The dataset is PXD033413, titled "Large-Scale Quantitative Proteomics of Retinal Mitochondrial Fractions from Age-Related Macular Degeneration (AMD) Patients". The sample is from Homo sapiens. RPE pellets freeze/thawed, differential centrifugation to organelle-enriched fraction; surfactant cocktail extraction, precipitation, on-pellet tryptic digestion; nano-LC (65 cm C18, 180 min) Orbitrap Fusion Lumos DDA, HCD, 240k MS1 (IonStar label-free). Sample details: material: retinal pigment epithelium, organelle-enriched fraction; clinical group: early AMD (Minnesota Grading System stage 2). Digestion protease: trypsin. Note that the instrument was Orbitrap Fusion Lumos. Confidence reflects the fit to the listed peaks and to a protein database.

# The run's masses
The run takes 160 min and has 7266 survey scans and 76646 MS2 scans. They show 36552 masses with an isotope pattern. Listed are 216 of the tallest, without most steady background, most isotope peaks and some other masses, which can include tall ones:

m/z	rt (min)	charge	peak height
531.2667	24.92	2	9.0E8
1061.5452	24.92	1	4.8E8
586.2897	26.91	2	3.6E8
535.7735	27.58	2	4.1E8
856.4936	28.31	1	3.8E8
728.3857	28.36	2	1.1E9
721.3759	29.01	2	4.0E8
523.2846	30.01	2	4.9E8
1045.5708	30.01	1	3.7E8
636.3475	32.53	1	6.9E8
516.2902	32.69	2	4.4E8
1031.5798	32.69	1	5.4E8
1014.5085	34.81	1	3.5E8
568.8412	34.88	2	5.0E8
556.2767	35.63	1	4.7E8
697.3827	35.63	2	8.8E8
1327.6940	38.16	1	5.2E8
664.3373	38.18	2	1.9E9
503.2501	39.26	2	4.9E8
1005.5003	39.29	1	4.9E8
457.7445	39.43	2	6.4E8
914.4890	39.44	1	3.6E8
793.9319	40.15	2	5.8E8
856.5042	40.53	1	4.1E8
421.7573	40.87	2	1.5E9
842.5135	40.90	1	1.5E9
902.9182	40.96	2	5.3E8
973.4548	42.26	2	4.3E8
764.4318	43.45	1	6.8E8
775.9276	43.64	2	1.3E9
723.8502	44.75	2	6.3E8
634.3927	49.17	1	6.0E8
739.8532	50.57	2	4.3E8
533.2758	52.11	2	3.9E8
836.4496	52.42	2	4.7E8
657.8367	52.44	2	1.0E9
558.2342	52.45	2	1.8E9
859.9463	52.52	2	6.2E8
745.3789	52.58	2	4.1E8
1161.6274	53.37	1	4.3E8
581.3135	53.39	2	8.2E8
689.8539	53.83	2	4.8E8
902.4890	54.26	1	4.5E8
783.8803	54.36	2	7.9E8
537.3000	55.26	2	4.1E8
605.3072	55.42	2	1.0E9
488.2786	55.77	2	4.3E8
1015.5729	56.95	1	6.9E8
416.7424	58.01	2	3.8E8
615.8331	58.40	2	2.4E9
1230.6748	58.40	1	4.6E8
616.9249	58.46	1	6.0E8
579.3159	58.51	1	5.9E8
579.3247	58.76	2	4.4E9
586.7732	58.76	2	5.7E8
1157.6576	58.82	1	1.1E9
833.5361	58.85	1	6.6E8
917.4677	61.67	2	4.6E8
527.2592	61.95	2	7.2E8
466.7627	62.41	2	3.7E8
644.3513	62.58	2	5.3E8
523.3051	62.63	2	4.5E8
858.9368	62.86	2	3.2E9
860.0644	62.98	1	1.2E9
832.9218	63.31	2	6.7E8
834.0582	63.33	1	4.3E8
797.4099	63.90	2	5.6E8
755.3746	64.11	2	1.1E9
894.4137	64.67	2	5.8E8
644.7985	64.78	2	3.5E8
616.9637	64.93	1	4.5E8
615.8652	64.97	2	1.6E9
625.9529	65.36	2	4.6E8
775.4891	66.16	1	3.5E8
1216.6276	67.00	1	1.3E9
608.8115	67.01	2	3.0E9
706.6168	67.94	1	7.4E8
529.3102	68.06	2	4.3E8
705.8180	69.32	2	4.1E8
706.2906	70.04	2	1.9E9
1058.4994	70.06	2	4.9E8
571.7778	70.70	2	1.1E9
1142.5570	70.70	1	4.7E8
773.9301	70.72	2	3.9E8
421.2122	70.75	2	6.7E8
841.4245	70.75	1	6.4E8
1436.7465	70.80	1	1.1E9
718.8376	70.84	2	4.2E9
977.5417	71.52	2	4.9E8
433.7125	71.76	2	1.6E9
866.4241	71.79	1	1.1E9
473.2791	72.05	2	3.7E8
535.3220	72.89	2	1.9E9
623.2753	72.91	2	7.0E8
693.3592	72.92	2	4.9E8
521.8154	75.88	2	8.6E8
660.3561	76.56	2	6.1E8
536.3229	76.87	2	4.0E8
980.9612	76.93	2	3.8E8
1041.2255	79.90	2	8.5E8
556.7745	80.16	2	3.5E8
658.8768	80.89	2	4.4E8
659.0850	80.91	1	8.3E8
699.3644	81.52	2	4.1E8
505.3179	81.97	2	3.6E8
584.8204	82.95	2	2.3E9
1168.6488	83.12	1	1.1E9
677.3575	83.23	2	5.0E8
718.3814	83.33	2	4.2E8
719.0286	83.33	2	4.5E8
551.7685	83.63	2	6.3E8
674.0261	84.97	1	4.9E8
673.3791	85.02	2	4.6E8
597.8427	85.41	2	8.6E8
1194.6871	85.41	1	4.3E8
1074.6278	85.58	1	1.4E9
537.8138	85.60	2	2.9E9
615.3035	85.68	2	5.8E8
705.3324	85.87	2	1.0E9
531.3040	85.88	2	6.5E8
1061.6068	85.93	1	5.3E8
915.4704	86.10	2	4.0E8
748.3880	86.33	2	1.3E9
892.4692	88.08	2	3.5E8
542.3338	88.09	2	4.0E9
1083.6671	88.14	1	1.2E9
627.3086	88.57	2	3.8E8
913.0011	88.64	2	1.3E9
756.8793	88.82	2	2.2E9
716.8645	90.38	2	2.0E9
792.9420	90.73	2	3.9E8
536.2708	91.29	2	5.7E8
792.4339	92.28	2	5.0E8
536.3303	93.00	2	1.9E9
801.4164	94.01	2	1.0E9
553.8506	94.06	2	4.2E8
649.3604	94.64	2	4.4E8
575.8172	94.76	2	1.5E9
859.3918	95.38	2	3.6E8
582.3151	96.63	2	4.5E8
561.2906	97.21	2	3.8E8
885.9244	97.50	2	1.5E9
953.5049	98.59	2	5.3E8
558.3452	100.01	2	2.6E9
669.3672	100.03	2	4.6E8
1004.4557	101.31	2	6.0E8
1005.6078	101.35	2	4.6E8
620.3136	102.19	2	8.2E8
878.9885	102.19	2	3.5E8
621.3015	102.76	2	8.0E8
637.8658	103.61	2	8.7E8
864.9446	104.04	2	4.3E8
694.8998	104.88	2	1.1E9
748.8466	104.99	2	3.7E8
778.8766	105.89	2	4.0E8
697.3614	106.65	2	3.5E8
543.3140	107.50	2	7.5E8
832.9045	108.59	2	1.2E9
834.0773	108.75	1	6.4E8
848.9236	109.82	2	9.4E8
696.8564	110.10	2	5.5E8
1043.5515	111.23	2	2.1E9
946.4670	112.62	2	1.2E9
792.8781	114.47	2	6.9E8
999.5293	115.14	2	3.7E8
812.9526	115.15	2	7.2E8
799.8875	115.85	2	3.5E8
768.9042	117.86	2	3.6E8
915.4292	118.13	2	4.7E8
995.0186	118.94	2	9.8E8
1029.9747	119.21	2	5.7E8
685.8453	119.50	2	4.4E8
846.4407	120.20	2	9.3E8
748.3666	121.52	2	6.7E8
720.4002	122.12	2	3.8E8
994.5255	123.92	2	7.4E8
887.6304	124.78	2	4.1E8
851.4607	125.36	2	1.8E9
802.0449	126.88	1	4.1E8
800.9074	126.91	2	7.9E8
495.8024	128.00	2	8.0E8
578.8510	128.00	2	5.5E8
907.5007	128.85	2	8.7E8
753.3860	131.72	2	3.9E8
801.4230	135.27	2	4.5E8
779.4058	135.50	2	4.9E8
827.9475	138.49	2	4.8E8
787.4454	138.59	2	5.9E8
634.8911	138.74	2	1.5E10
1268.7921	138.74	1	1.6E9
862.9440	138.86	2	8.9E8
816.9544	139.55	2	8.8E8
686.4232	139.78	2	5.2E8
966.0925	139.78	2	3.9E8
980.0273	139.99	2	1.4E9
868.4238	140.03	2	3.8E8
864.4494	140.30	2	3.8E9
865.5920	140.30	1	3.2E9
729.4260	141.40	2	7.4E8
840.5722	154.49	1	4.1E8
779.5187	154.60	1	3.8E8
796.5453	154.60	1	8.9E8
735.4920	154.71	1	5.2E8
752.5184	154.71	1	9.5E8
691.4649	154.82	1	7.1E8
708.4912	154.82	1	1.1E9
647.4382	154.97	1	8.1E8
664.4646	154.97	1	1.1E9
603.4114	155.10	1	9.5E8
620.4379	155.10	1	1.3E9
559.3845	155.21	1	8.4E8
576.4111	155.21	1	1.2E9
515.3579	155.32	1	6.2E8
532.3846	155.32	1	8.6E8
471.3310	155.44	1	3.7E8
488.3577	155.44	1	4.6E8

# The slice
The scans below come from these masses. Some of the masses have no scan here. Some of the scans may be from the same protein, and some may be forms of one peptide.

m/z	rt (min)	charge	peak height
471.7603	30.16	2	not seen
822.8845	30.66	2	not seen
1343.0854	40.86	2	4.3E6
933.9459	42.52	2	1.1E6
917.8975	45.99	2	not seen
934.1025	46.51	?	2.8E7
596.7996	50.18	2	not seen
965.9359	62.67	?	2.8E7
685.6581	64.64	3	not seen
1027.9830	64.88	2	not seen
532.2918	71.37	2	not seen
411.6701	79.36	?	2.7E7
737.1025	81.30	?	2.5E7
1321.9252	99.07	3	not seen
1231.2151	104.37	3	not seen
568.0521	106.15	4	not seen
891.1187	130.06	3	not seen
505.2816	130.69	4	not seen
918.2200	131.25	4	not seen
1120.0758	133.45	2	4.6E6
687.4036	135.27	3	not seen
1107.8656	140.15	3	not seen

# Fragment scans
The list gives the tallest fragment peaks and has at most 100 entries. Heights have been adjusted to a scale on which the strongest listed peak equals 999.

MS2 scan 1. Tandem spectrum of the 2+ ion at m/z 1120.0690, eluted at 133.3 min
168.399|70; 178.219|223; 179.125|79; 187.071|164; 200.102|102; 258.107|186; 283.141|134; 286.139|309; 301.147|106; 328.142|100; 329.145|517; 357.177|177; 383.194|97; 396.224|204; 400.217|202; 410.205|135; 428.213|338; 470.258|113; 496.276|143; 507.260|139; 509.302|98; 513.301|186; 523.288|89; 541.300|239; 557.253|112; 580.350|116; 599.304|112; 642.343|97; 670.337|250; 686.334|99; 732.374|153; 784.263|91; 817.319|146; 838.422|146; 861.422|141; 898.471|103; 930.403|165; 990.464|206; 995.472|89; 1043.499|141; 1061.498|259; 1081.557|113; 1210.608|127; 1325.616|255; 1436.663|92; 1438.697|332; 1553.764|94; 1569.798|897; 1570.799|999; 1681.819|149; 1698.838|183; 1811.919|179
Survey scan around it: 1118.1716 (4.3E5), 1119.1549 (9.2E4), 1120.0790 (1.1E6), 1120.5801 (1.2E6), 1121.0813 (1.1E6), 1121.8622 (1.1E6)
Putative peptide: AAGEVLEPANLLAEEKDEDLL [99%]
Labelled peaks:
- 187.071: int. GE
- 200.102: b3
- 258.107: int. AGE
- 283.141: int. PAN
- 286.139: int. GEV
- 301.147: a4
- 329.145: b4
- 357.177: int. AGEV
- 396.224: int. PANL
- 400.217: a5
- 410.205: b5-H2O
- 428.213: b5
- 513.301: a6
- 523.288: b6-H2O
- 541.300: b6
- 642.343: a7
- 670.337: b7
- 732.374: y6
- 838.422: b9
- 861.422: y7
- 990.464: y8
- 1043.499: y9-H2O
- 1061.498: y9
- 1569.798: y14
- 1570.799: y14 isotope
- 1681.819: y15-NH3
- 1698.838: y15
- 1811.919: y16

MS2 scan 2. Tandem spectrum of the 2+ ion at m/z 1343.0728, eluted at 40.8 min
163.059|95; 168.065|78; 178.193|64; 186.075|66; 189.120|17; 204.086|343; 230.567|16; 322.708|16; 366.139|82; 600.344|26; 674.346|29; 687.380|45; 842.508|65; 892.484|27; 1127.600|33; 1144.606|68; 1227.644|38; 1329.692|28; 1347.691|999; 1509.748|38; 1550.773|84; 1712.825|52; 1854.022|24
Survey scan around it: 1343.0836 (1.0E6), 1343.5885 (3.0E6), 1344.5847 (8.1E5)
Putative peptide: IM[Oxidation]N[Glycan:HexNAc2Hex6Fuc1]VSGGPITR [90%]
Labelled peaks:
- 168.065: ox HexNAc-2H2O
- 186.075: ox HexNAc-H2O
- 204.086: ox HexNAc
- 366.139: ox HexHexNAc
- 600.344: y6
- 687.380: y7
- 1509.748: Y1+Fuc
- 1712.825: Y2+Fuc

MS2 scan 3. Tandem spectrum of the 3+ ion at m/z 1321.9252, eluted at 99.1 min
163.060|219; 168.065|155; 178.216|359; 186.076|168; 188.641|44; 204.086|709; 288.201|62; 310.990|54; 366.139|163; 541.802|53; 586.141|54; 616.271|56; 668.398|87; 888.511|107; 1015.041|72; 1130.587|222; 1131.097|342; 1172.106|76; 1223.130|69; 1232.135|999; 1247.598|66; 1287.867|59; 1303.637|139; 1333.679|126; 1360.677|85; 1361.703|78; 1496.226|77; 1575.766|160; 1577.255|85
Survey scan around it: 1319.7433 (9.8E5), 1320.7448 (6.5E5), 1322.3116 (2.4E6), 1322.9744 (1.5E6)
Putative peptide: no peptide assigned

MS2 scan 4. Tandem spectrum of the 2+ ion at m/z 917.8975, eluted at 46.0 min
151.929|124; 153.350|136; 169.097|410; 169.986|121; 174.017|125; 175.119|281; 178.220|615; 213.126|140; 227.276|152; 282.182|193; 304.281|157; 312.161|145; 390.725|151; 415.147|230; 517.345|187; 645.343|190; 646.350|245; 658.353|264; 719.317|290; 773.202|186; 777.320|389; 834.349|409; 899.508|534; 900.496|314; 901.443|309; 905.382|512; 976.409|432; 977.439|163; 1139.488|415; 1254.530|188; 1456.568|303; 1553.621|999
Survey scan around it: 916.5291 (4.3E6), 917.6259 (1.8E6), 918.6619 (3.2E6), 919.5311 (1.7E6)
Putative peptide: APLPSDDYAADESC[Carbamidomethyl]APR [99%]
Labelled peaks:
- 169.097: b2
- 175.119: y1
- 282.182: b3
- 415.147: int. PSDD
- 719.317: y6
- 777.320: y14^2+
- 834.349: y7
- 905.382: y8
- 976.409: y9
- 1139.488: y10
- 1254.530: y11
- 1456.568: y13
- 1553.621: y14

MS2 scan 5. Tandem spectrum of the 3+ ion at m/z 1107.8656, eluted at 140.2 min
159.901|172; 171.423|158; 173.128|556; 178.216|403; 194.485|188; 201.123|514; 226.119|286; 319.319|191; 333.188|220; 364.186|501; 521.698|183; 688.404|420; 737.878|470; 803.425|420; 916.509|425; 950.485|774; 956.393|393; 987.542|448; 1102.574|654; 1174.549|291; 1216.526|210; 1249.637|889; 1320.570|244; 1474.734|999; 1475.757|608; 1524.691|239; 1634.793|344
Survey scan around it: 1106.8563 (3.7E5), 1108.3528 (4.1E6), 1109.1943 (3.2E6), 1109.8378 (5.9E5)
Putative peptide: SILTNISEVHQNMGYC[Carbamidomethyl]PQFDAIDELLTGR [90%]
Labelled peaks:
- 173.128: a2
- 201.123: b2
- 226.119: int. PQ
- 333.188: y3
- 688.404: y6
- 737.878: y13^2+
- 803.425: y7
- 916.509: y8
- 987.542: y9
- 1102.574: y10
- 1249.637: y11
- 1474.734: y13
- 1634.793: y14

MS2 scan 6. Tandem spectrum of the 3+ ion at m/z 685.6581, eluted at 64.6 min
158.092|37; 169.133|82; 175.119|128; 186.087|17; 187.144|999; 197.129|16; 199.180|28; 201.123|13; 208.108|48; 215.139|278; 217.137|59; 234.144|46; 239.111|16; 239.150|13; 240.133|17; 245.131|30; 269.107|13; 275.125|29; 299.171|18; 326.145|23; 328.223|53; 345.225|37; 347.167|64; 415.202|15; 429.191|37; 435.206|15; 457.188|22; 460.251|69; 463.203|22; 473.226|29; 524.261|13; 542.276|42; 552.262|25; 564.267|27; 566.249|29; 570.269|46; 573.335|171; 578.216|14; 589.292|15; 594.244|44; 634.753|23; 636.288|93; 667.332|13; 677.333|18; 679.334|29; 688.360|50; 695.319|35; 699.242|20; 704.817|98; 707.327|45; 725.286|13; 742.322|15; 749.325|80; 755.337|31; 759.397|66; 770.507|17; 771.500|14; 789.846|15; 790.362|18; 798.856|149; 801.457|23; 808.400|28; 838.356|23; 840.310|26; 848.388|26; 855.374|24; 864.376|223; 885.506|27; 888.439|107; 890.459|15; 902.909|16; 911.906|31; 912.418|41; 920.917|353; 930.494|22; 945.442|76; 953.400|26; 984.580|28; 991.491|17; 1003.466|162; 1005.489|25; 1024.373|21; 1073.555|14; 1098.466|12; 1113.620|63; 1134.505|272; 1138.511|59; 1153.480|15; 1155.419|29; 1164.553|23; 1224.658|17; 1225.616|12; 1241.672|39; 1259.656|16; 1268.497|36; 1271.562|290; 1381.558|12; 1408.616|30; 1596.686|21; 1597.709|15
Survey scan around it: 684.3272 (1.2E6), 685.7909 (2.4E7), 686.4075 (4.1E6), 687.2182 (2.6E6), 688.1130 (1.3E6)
Putative peptide: TIIMSTHHMDEADLLGDR [99%]
Labelled peaks:
- 158.092: y1-NH3
- 175.119: y1
- 187.144: a2
- 197.129: b2-H2O
- 215.139: b2
- 217.137: int. IM-CO
- 245.131: int. IM
- 269.107: int. HM
- 275.125: int. HH
- 326.145: int. STH
- 328.223: b3
- 347.167: y3
- 457.188: int. MSTH
- 460.251: y4
- 463.203: int. STHH
- 573.335: y5
- 636.288: y11^2+
- 688.360: y6
- 704.817: y12^2+
- 755.337: y13^2+
- 759.397: y7
- 789.846: y14-H2O^2+
- 798.856: y14^2+
- 855.374: y15-H2O^2+
- 864.376: y15^2+
- 888.439: y8
- 911.906: y16-H2O^2+
- 920.917: y16^2+
- 1003.466: y9
- 1134.505: y10
- 1271.562: y11
- 1408.616: y12
- 1596.686: y14
Further peaks fit a co-eluting peptide: NALVSHLDGTTPVC[Carbamidomethyl]EDIGR/3 at m/z 685.34, with b2 186.087, b3 299.171, y3 345.225, y5 589.292, y6 749.325, y7 848.388, y8 945.442

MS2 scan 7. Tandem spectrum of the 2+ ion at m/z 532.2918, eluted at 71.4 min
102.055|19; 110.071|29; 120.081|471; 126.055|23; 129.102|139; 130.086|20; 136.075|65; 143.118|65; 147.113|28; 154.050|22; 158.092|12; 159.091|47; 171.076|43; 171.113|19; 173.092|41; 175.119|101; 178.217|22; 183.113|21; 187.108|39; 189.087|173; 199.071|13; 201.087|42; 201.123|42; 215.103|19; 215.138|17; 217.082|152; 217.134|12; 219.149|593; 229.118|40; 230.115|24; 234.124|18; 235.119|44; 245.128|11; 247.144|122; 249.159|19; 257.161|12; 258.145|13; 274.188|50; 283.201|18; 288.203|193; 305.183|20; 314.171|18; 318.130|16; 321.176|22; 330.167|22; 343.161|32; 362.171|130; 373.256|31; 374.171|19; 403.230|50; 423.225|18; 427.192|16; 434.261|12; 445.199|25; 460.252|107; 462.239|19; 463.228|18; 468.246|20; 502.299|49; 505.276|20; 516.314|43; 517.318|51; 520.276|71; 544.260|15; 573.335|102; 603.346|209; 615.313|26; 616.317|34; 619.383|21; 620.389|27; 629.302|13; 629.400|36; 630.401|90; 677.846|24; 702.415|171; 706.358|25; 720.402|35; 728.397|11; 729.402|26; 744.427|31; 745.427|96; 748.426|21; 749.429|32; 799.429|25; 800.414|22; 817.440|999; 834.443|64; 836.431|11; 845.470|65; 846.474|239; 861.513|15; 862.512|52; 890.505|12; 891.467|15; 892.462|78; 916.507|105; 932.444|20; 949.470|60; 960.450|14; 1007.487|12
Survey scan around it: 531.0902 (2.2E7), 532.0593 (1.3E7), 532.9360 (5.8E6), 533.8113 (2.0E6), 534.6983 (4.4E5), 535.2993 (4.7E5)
Putative peptide: FVDVTEVVR [99%]
Labelled peaks:
- 102.055: imm. E
- 120.081: imm. F
- 158.092: y1-NH3
- 175.119: y1
- 183.113: int. VT-H2O
- 187.108: int. VD-CO
- 201.123: int. VT
- 215.103: int. VD
- 219.149: a2
- 247.144: b2
- 257.161: y2-NH3
- 274.188: y2
- 314.171: int. VDV
- 330.167: int. VTE
- 362.171: b3
- 373.256: y3
- 502.299: y4
- 603.346: y5
- 702.415: y6
- 799.429: y7-H2O
- 800.414: y7-NH3
- 817.440: y7
- 916.507: y8
Further peaks fit a co-eluting peptide: LDNFLGEVR/2 at m/z 531.78, with b2 229.118, b3 343.161, y3 403.230, y4 460.252, y5 573.335, y6 720.402, y7 834.443, y8 949.470

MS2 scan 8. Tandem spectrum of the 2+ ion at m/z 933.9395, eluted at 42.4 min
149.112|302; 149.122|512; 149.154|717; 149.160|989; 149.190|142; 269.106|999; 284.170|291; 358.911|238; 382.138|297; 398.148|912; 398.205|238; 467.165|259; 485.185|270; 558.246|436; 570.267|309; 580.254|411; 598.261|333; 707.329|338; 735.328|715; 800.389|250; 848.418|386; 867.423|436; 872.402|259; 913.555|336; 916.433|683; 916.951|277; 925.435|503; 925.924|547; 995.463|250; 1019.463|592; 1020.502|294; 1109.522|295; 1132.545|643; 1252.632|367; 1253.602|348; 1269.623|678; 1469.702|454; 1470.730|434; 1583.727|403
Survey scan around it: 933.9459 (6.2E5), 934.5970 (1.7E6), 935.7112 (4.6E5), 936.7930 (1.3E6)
Putative peptide: MHESLHLFNSIC[Carbamidomethyl]NHK [98%]
Labelled peaks:
- 269.106: b2
- 284.170: y2
- 398.148: b3
- 467.165: b4-H2O
- 485.185: b4
- 558.246: y4
- 570.267: a5
- 580.254: b5-H2O
- 598.261: b5
- 707.329: a6
- 735.328: b6
- 848.418: b7
- 872.402: y7
- 925.435: p-NH3^2+
- 995.463: b8
- 1019.463: y8
- 1109.522: b9
- 1132.545: y9
- 1269.623: y10
- 1583.727: b13

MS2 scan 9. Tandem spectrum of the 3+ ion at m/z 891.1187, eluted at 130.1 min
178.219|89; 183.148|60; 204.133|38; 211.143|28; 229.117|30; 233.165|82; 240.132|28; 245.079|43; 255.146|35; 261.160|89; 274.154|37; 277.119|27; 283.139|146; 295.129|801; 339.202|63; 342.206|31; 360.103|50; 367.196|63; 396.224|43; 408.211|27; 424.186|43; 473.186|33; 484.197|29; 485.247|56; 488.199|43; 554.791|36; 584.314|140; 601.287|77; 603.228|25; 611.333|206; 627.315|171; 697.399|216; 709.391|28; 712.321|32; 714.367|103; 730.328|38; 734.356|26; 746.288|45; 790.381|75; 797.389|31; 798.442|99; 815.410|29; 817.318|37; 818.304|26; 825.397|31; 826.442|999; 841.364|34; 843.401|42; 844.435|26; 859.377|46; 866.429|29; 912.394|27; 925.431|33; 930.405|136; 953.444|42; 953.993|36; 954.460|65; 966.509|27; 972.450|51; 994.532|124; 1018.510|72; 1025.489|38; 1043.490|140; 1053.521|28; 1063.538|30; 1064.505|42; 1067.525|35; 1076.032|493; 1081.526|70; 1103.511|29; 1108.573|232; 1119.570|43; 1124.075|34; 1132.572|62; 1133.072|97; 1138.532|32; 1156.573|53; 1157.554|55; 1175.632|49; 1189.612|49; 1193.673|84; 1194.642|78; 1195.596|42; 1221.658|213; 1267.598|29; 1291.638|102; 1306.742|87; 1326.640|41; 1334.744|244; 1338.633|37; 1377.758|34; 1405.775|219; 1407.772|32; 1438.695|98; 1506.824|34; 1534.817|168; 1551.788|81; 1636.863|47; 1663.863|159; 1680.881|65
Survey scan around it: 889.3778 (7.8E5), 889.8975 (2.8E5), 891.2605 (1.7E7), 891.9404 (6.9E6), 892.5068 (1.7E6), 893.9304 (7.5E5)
Putative peptide: RAAGEVLEPANLLAEEKDEDLLFE [99%]
Labelled peaks:
- 229.117: int. EV
- 233.165: int. LF-CO
- 245.079: int. DE
- 261.160: int. LF
- 277.119: y2-H2O
- 283.139: int. PAN
- 295.129: y2
- 360.103: int. DED
- 396.224: int. PANL
- 408.211: y3
- 473.186: int. DEDL
- 485.247: b5
- 488.199: int. KDED
- 554.791: b11^2+
- 584.314: b6
- 611.333: b12^2+
- 697.399: b7
- 798.442: a8
- 815.410: y22^3+
- 826.442: b8
- 953.993: b18^2+
- 994.532: b10
- 1018.510: b19^2+
- 1067.525: b20-NH3^2+
- 1076.032: b20^2+
- 1108.573: b11
- 1132.572: b21^2+
- 1133.072: b21^2+ isotope
- 1221.658: b12
- 1306.742: a13
- 1334.744: b13
- 1405.775: b14
- 1506.824: a15
- 1534.817: b15
- 1663.863: b16

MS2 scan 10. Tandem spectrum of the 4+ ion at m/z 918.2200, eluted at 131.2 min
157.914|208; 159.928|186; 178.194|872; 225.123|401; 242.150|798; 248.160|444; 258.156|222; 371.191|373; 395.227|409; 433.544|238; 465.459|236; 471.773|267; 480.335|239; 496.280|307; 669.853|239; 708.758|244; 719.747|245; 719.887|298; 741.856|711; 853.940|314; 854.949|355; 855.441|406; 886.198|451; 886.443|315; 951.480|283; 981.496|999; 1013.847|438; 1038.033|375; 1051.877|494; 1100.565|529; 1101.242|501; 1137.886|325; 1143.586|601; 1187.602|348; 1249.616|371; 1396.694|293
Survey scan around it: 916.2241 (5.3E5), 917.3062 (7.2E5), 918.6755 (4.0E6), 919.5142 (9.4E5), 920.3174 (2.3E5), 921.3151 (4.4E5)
Putative peptide: IQEFIHRPSMQDLLWVTRPLMQNGGPETFTK [90%]
Labelled peaks:
- 225.123: b2-NH3
- 242.150: b2
- 248.160: y2
- 258.156: int. TR
- 371.191: b3
- 395.227: y3
- 496.280: y4
- 741.856: b12^2+
- 854.949: b14^2+
- 981.496: y17^2+
- 1013.847: y26^3+
- 1038.033: y18^2+
- 1100.565: y28^3+
- 1143.586: y29^3+

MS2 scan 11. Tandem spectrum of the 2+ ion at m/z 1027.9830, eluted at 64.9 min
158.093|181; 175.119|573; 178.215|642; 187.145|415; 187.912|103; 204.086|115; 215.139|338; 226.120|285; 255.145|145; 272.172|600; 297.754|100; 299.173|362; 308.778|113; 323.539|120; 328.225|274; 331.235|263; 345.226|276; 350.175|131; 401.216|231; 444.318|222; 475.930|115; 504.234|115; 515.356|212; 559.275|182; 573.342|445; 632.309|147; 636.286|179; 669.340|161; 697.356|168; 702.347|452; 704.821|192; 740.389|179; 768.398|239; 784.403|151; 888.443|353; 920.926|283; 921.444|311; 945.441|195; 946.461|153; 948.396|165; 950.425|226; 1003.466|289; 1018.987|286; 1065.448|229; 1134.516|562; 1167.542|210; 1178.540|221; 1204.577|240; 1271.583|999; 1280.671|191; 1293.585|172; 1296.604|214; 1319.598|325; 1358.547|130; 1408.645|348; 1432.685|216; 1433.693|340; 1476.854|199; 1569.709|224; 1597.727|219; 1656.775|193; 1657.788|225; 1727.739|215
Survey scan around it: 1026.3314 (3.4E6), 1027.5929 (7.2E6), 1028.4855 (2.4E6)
The same neutral mass as scan 6, in a different charge state and at about the same time. Shared peaks include scan 6's y8, y9, y10, y11, y11^2+, y12, y12^2+ and y16^2+.
Putative peptide: TIIMSTHHMDEADLLGDR [99%]
Labelled peaks:
- 158.093: y1-NH3
- 175.119: y1
- 187.145: a2
- 215.139: b2
- 328.225: b3
- 573.342: y5
- 636.286: y11^2+
- 704.821: y12^2+
- 784.403: b7
- 888.443: y8
- 920.926: y16^2+
- 921.444: b8
- 1003.466: y9
- 1018.987: p-H2O^2+
- 1134.516: y10
- 1167.542: b10
- 1271.583: y11
- 1408.645: y12
- 1727.739: y15
Further peaks fit a co-eluting peptide: NALVSHLDGTTPVC[Carbamidomethyl]EDIGR/2 at m/z 1027.50, with b3 299.173, y3 345.226, y12 1319.598, y13 1432.685, y15 1656.775

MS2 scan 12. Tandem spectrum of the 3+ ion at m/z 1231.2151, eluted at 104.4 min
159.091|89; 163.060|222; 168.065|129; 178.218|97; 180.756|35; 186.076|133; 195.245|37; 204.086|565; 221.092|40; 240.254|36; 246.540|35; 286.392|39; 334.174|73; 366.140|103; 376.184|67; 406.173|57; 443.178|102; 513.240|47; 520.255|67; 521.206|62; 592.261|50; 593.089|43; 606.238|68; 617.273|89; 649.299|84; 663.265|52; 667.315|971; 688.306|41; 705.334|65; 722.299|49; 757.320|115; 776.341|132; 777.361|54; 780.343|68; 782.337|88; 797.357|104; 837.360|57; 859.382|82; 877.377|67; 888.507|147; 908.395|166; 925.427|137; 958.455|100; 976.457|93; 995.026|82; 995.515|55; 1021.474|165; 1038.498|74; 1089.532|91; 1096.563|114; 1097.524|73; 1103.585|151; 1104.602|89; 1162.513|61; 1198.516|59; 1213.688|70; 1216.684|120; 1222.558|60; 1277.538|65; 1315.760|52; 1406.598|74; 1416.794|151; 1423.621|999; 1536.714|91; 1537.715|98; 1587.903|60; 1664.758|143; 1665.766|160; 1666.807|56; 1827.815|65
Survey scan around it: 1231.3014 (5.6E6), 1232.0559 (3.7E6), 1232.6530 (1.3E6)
Putative peptide: SPEEYGITVISQPLN[Glycan:HexNAc2Hex8]LTK [90%]
Labelled peaks:
- 168.065: ox HexNAc-2H2O
- 186.076: ox HexNAc-H2O
- 204.086: ox HexNAc
- 334.174: int. YGI
- 366.140: ox HexHexNAc
- 443.178: b4
- 606.238: b5
- 663.265: b6
- 776.341: b7
- 859.382: b8-H2O
- 877.377: b8
- 958.455: b9-H2O
- 976.457: b9
- 995.026: Y0^2+
- 1089.532: b10
- 1096.563: Y1^2+

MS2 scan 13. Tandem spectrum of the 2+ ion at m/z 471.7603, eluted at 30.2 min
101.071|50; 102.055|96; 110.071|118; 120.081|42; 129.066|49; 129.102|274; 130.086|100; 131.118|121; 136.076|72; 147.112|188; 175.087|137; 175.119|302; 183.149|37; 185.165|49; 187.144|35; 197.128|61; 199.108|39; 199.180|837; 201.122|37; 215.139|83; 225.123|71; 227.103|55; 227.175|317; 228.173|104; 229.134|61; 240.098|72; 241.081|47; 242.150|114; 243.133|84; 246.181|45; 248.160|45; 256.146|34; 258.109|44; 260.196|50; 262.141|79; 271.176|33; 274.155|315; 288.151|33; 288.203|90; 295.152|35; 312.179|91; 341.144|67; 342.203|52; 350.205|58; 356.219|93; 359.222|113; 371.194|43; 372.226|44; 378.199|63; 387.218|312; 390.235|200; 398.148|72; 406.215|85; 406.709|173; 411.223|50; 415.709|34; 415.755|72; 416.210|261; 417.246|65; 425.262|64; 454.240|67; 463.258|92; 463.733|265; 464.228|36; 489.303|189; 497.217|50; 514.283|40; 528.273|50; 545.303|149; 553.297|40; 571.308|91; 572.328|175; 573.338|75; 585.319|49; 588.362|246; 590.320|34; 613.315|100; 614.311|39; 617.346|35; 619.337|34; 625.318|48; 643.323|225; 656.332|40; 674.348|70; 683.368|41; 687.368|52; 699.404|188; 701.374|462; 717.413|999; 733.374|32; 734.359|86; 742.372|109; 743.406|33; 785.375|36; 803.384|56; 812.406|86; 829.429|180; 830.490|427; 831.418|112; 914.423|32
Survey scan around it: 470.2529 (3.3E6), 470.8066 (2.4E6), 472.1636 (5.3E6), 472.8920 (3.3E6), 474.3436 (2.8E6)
Putative peptide: IQEFIHR [99%]
Labelled peaks:
- 101.071: imm. Q
- 102.055: imm. E
- 110.071: imm. H
- 120.081: imm. F
- 175.119: y1
- 225.123: b2-NH3
- 242.150: b2
- 295.152: y2-NH3
- 312.179: y2
- 371.194: b3
- 406.215: y6-H2O^2+
- 406.709: y6-NH3^2+
- 425.262: y3
- 572.328: y4
- 683.368: y5-H2O
- 701.374: y5
- 812.406: y6-NH3
- 829.429: y6

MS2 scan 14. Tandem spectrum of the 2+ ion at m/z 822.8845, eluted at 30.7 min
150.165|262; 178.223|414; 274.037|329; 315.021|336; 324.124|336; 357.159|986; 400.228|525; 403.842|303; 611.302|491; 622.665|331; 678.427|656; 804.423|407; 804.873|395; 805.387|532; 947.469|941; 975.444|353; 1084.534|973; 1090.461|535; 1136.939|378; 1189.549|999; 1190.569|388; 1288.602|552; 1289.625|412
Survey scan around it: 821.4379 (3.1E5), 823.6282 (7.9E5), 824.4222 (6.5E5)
Putative peptide: C[Carbamidomethyl]PVVVDSSSAQN[Deamidated]GAPR [90%]
Labelled peaks:
- 357.159: b3
- 400.228: y4
- 975.444: y10
- 1090.461: y11
- 1189.549: y12
- 1288.602: y13

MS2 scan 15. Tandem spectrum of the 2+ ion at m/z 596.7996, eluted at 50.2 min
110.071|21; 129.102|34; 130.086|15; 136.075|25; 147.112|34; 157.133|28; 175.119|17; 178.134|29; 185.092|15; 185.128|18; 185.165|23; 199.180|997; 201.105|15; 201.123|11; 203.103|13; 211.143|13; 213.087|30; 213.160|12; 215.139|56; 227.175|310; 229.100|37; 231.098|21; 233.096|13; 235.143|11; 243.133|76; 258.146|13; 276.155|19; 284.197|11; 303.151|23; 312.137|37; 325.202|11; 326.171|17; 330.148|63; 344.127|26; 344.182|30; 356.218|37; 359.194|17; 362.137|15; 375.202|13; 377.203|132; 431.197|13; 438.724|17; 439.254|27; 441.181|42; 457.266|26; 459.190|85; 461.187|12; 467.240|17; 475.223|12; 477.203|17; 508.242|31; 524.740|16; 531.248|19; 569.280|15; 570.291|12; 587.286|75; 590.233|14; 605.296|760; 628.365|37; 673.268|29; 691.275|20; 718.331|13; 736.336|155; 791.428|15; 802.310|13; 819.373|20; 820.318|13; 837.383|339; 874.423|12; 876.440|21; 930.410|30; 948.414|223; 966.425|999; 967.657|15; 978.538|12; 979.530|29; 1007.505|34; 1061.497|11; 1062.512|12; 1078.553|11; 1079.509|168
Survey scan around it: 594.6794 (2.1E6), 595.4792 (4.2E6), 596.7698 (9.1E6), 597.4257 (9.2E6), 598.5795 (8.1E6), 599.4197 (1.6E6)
Putative peptide: IIETMPMTEK [99%]
Labelled peaks:
- 129.102: y1-H2O
- 130.086: y1-NH3
- 147.112: y1
- 199.180: a2
- 201.105: int. MP-CO
- 203.103: int. ET-CO
- 213.087: int. ET-H2O
- 215.139: int. IE-CO
- 227.175: b2
- 229.100: int. MP
- 231.098: int. ET
- 233.096: int. TM
- 243.133: int. IE
- 258.146: y2-H2O
- 276.155: y2
- 303.151: y5^2+
- 312.137: int. TMP-H2O
- 326.171: int. IET-H2O
- 330.148: int. TMP
- 344.127: int. ETM-H2O
- 344.182: int. IET
- 356.218: b3
- 359.194: y3-H2O
- 362.137: int. ETM
- 377.203: y3
- 439.254: b4-H2O
- 457.266: b4
- 459.190: int. ETMP
- 461.187: int. TMPM
- 475.223: int. IETM
- 508.242: y4
- 531.248: y9-H2O^2+
- 570.291: b5-H2O
- 587.286: y5-H2O
- 605.296: y5
- 718.331: y6-H2O
- 736.336: y6
- 819.373: y7-H2O
- 837.383: y7
- 948.414: y8-H2O
- 966.425: y8
- 1061.497: y9-H2O
- 1079.509: y9

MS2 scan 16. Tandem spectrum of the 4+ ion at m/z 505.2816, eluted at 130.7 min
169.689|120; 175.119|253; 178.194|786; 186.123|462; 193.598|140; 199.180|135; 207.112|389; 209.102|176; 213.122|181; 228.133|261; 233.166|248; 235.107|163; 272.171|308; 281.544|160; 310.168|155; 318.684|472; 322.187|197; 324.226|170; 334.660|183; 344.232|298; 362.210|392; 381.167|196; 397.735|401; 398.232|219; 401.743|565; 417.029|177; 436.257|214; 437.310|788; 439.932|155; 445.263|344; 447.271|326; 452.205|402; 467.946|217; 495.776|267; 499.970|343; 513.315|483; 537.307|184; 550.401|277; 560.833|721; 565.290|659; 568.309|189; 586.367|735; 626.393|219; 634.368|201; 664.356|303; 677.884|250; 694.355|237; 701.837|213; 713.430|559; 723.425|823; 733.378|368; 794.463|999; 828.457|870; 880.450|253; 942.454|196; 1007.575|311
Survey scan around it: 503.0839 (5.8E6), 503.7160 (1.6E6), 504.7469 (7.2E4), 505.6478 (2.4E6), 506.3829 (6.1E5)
Putative peptide: GWHALVSFLNVAHNAILR [99%]
Labelled peaks:
- 175.119: y1
- 207.112: int. SF-CO
- 209.102: int. HA
- 228.133: int. LN
- 235.107: int. SF
- 322.187: int. HAL
- 381.167: b3
- 397.735: y7^2+
- 447.271: y8^2+
- 452.205: b4
- 495.776: y9-NH3^2+
- 560.833: y10^2+
- 565.290: b5
- 586.367: y5
- 634.368: y11^2+
- 664.356: b6
- 677.884: y12^2+
- 723.425: y6
- 733.378: b7-H2O
- 794.463: y7
- 880.450: b8-H2O
- 1007.575: y9

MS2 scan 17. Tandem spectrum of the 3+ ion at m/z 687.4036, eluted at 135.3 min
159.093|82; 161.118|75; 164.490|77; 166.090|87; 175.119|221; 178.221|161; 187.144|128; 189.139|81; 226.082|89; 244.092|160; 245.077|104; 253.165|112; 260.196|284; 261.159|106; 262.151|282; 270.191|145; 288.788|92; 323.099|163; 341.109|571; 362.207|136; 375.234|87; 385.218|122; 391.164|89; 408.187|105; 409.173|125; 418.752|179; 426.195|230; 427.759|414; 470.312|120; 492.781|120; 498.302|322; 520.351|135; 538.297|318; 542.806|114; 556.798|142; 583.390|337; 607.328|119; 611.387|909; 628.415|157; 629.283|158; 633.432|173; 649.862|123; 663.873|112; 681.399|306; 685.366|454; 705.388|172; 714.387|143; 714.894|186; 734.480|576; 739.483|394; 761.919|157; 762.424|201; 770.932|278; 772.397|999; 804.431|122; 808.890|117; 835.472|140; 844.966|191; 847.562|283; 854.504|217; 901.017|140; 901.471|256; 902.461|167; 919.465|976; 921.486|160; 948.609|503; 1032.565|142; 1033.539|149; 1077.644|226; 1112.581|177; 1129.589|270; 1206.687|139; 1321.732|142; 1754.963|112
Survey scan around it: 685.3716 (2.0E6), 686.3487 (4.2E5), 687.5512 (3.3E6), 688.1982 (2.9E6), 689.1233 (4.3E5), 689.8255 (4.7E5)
Putative peptide: IRDILKDEETLTLFLIK [99%]
Labelled peaks:
- 187.144: y3^2+
- 245.077: int. DE
- 253.165: b2-NH3
- 260.196: y2
- 261.159: int. LF
- 270.191: b2
- 362.207: int. TLF
- 385.218: b3
- 418.752: b7-H2O^2+
- 427.759: b7^2+
- 498.302: b4
- 520.351: y4
- 556.798: b9^2+
- 583.390: a5
- 607.328: b10^2+
- 611.387: b5
- 633.432: y5
- 663.873: b11^2+
- 681.399: p-H2O^3+
- 705.388: b12-H2O^2+
- 714.387: b12^2+
- 714.894: b12^2+ isotope
- 734.480: y6
- 739.483: b6
- 761.919: b13-H2O^2+
- 762.424: b13-NH3^2+
- 770.932: b13^2+
- 835.472: b14-H2O^2+
- 847.562: y7
- 854.504: b7
- 901.017: b15^2+
- 948.609: y8
- 1077.644: y9
- 1112.581: b9
- 1206.687: y10
- 1321.732: y11

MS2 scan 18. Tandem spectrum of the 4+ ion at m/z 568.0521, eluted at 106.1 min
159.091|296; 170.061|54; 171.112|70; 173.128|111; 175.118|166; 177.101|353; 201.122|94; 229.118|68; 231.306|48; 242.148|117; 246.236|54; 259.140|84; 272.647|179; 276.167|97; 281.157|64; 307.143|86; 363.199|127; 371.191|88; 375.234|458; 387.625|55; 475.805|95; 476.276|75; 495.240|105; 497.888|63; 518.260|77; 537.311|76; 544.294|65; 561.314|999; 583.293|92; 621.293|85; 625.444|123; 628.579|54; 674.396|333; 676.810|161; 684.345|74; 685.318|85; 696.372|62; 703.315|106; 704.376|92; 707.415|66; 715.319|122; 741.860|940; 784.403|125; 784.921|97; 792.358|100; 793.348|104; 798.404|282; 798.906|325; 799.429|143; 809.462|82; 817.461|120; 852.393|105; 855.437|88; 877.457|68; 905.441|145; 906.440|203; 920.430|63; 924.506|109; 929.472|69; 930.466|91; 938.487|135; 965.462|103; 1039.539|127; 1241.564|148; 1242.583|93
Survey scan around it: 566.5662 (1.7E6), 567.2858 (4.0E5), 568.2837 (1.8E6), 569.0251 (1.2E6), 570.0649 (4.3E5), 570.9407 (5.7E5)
Compared with scan 13, this peptide measures about 1326.67 Da heavier. Recurring here: scan 13's b2, b3 and y1.
Putative peptide: IQEFIHRPSMQDLLWVTR [99%]
Labelled peaks:
- 159.091: imm. W
- 173.128: int. VT-CO
- 175.118: y1
- 201.122: int. VT
- 229.118: int. DL
- 242.148: b2
- 259.140: y2-NH3
- 272.647: y4-NH3^2+
- 276.167: y2
- 281.157: y4^2+
- 371.191: b3
- 375.234: y3
- 518.260: b4
- 561.314: y4
- 674.396: y5
- 684.345: b11^2+
- 741.860: b12^2+
- 798.404: b13^2+
- 798.906: b13^2+ isotope
- 924.506: b7
- 1039.539: b17-NH3^2+

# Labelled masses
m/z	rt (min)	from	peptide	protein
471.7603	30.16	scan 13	IQEFIHR	ABCA4
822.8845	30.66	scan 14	C[Carbamidomethyl]PVVVDSSSAQN[Deamidated]GAPR	SZT2
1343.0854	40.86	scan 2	IM[Oxidation]N[Glycan:HexNAc2Hex6Fuc1]VSGGPITR	ABCA4
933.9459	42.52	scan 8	MHESLHLFNSIC[Carbamidomethyl]NHK	GNAT2 (or a close relative)
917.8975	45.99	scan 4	APLPSDDYAADESC[Carbamidomethyl]APR	SZT2
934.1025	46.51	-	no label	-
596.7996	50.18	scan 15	IIETMPMTEK	ACBD5
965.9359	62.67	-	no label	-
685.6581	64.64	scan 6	TIIMSTHHMDEADLLGDR	ABCA4
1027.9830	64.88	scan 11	TIIMSTHHMDEADLLGDR	ABCA4
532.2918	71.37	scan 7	FVDVTEVVR	GGT1 (or a close relative)
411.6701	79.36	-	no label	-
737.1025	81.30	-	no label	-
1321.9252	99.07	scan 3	no label	-
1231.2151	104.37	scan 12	SPEEYGITVISQPLN[Glycan:HexNAc2Hex8]LTK	ABCA4
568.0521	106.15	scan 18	IQEFIHRPSMQDLLWVTR	ABCA4
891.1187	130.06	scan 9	RAAGEVLEPANLLAEEKDEDLLFE	ATP6V1D
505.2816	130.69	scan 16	GWHALVSFLNVAHNAILR	ABCA4
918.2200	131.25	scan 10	IQEFIHRPSMQDLLWVTRPLMQNGGPETFTK	ABCA4
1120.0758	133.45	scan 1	AAGEVLEPANLLAEEKDEDLL	ATP6V1D
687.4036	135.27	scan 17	IRDILKDEETLTLFLIK	ABCA4
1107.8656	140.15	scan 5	SILTNISEVHQNMGYC[Carbamidomethyl]PQFDAIDELLTGR	ABCA4

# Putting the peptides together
- Scans 1 and 9: 2 peptides of V-type proton ATPase subunit D (ATP6V1D, Q9Y5K8). These scans cover residues 224-247 of its 247 residues.
- Scans 2, 5, 6, 10, 11, 12, 13, 16, 17 and 18: 9 peptides of Retinal-specific phospholipid-transporting ATPase ABCA4 (ABCA4, P78363). These scans cover residues 153-169, 284-314, 1112-1129, 1586-1596, 1623-1640, 1648-1665 and 2002-2030 of its 2273 residues.
- Scans 4 and 14: 2 peptides of KICSTOR complex protein SZT2 (SZT2, Q5T011). These scans cover residues 2006-2022 and 2339-2354 of its 3432 residues.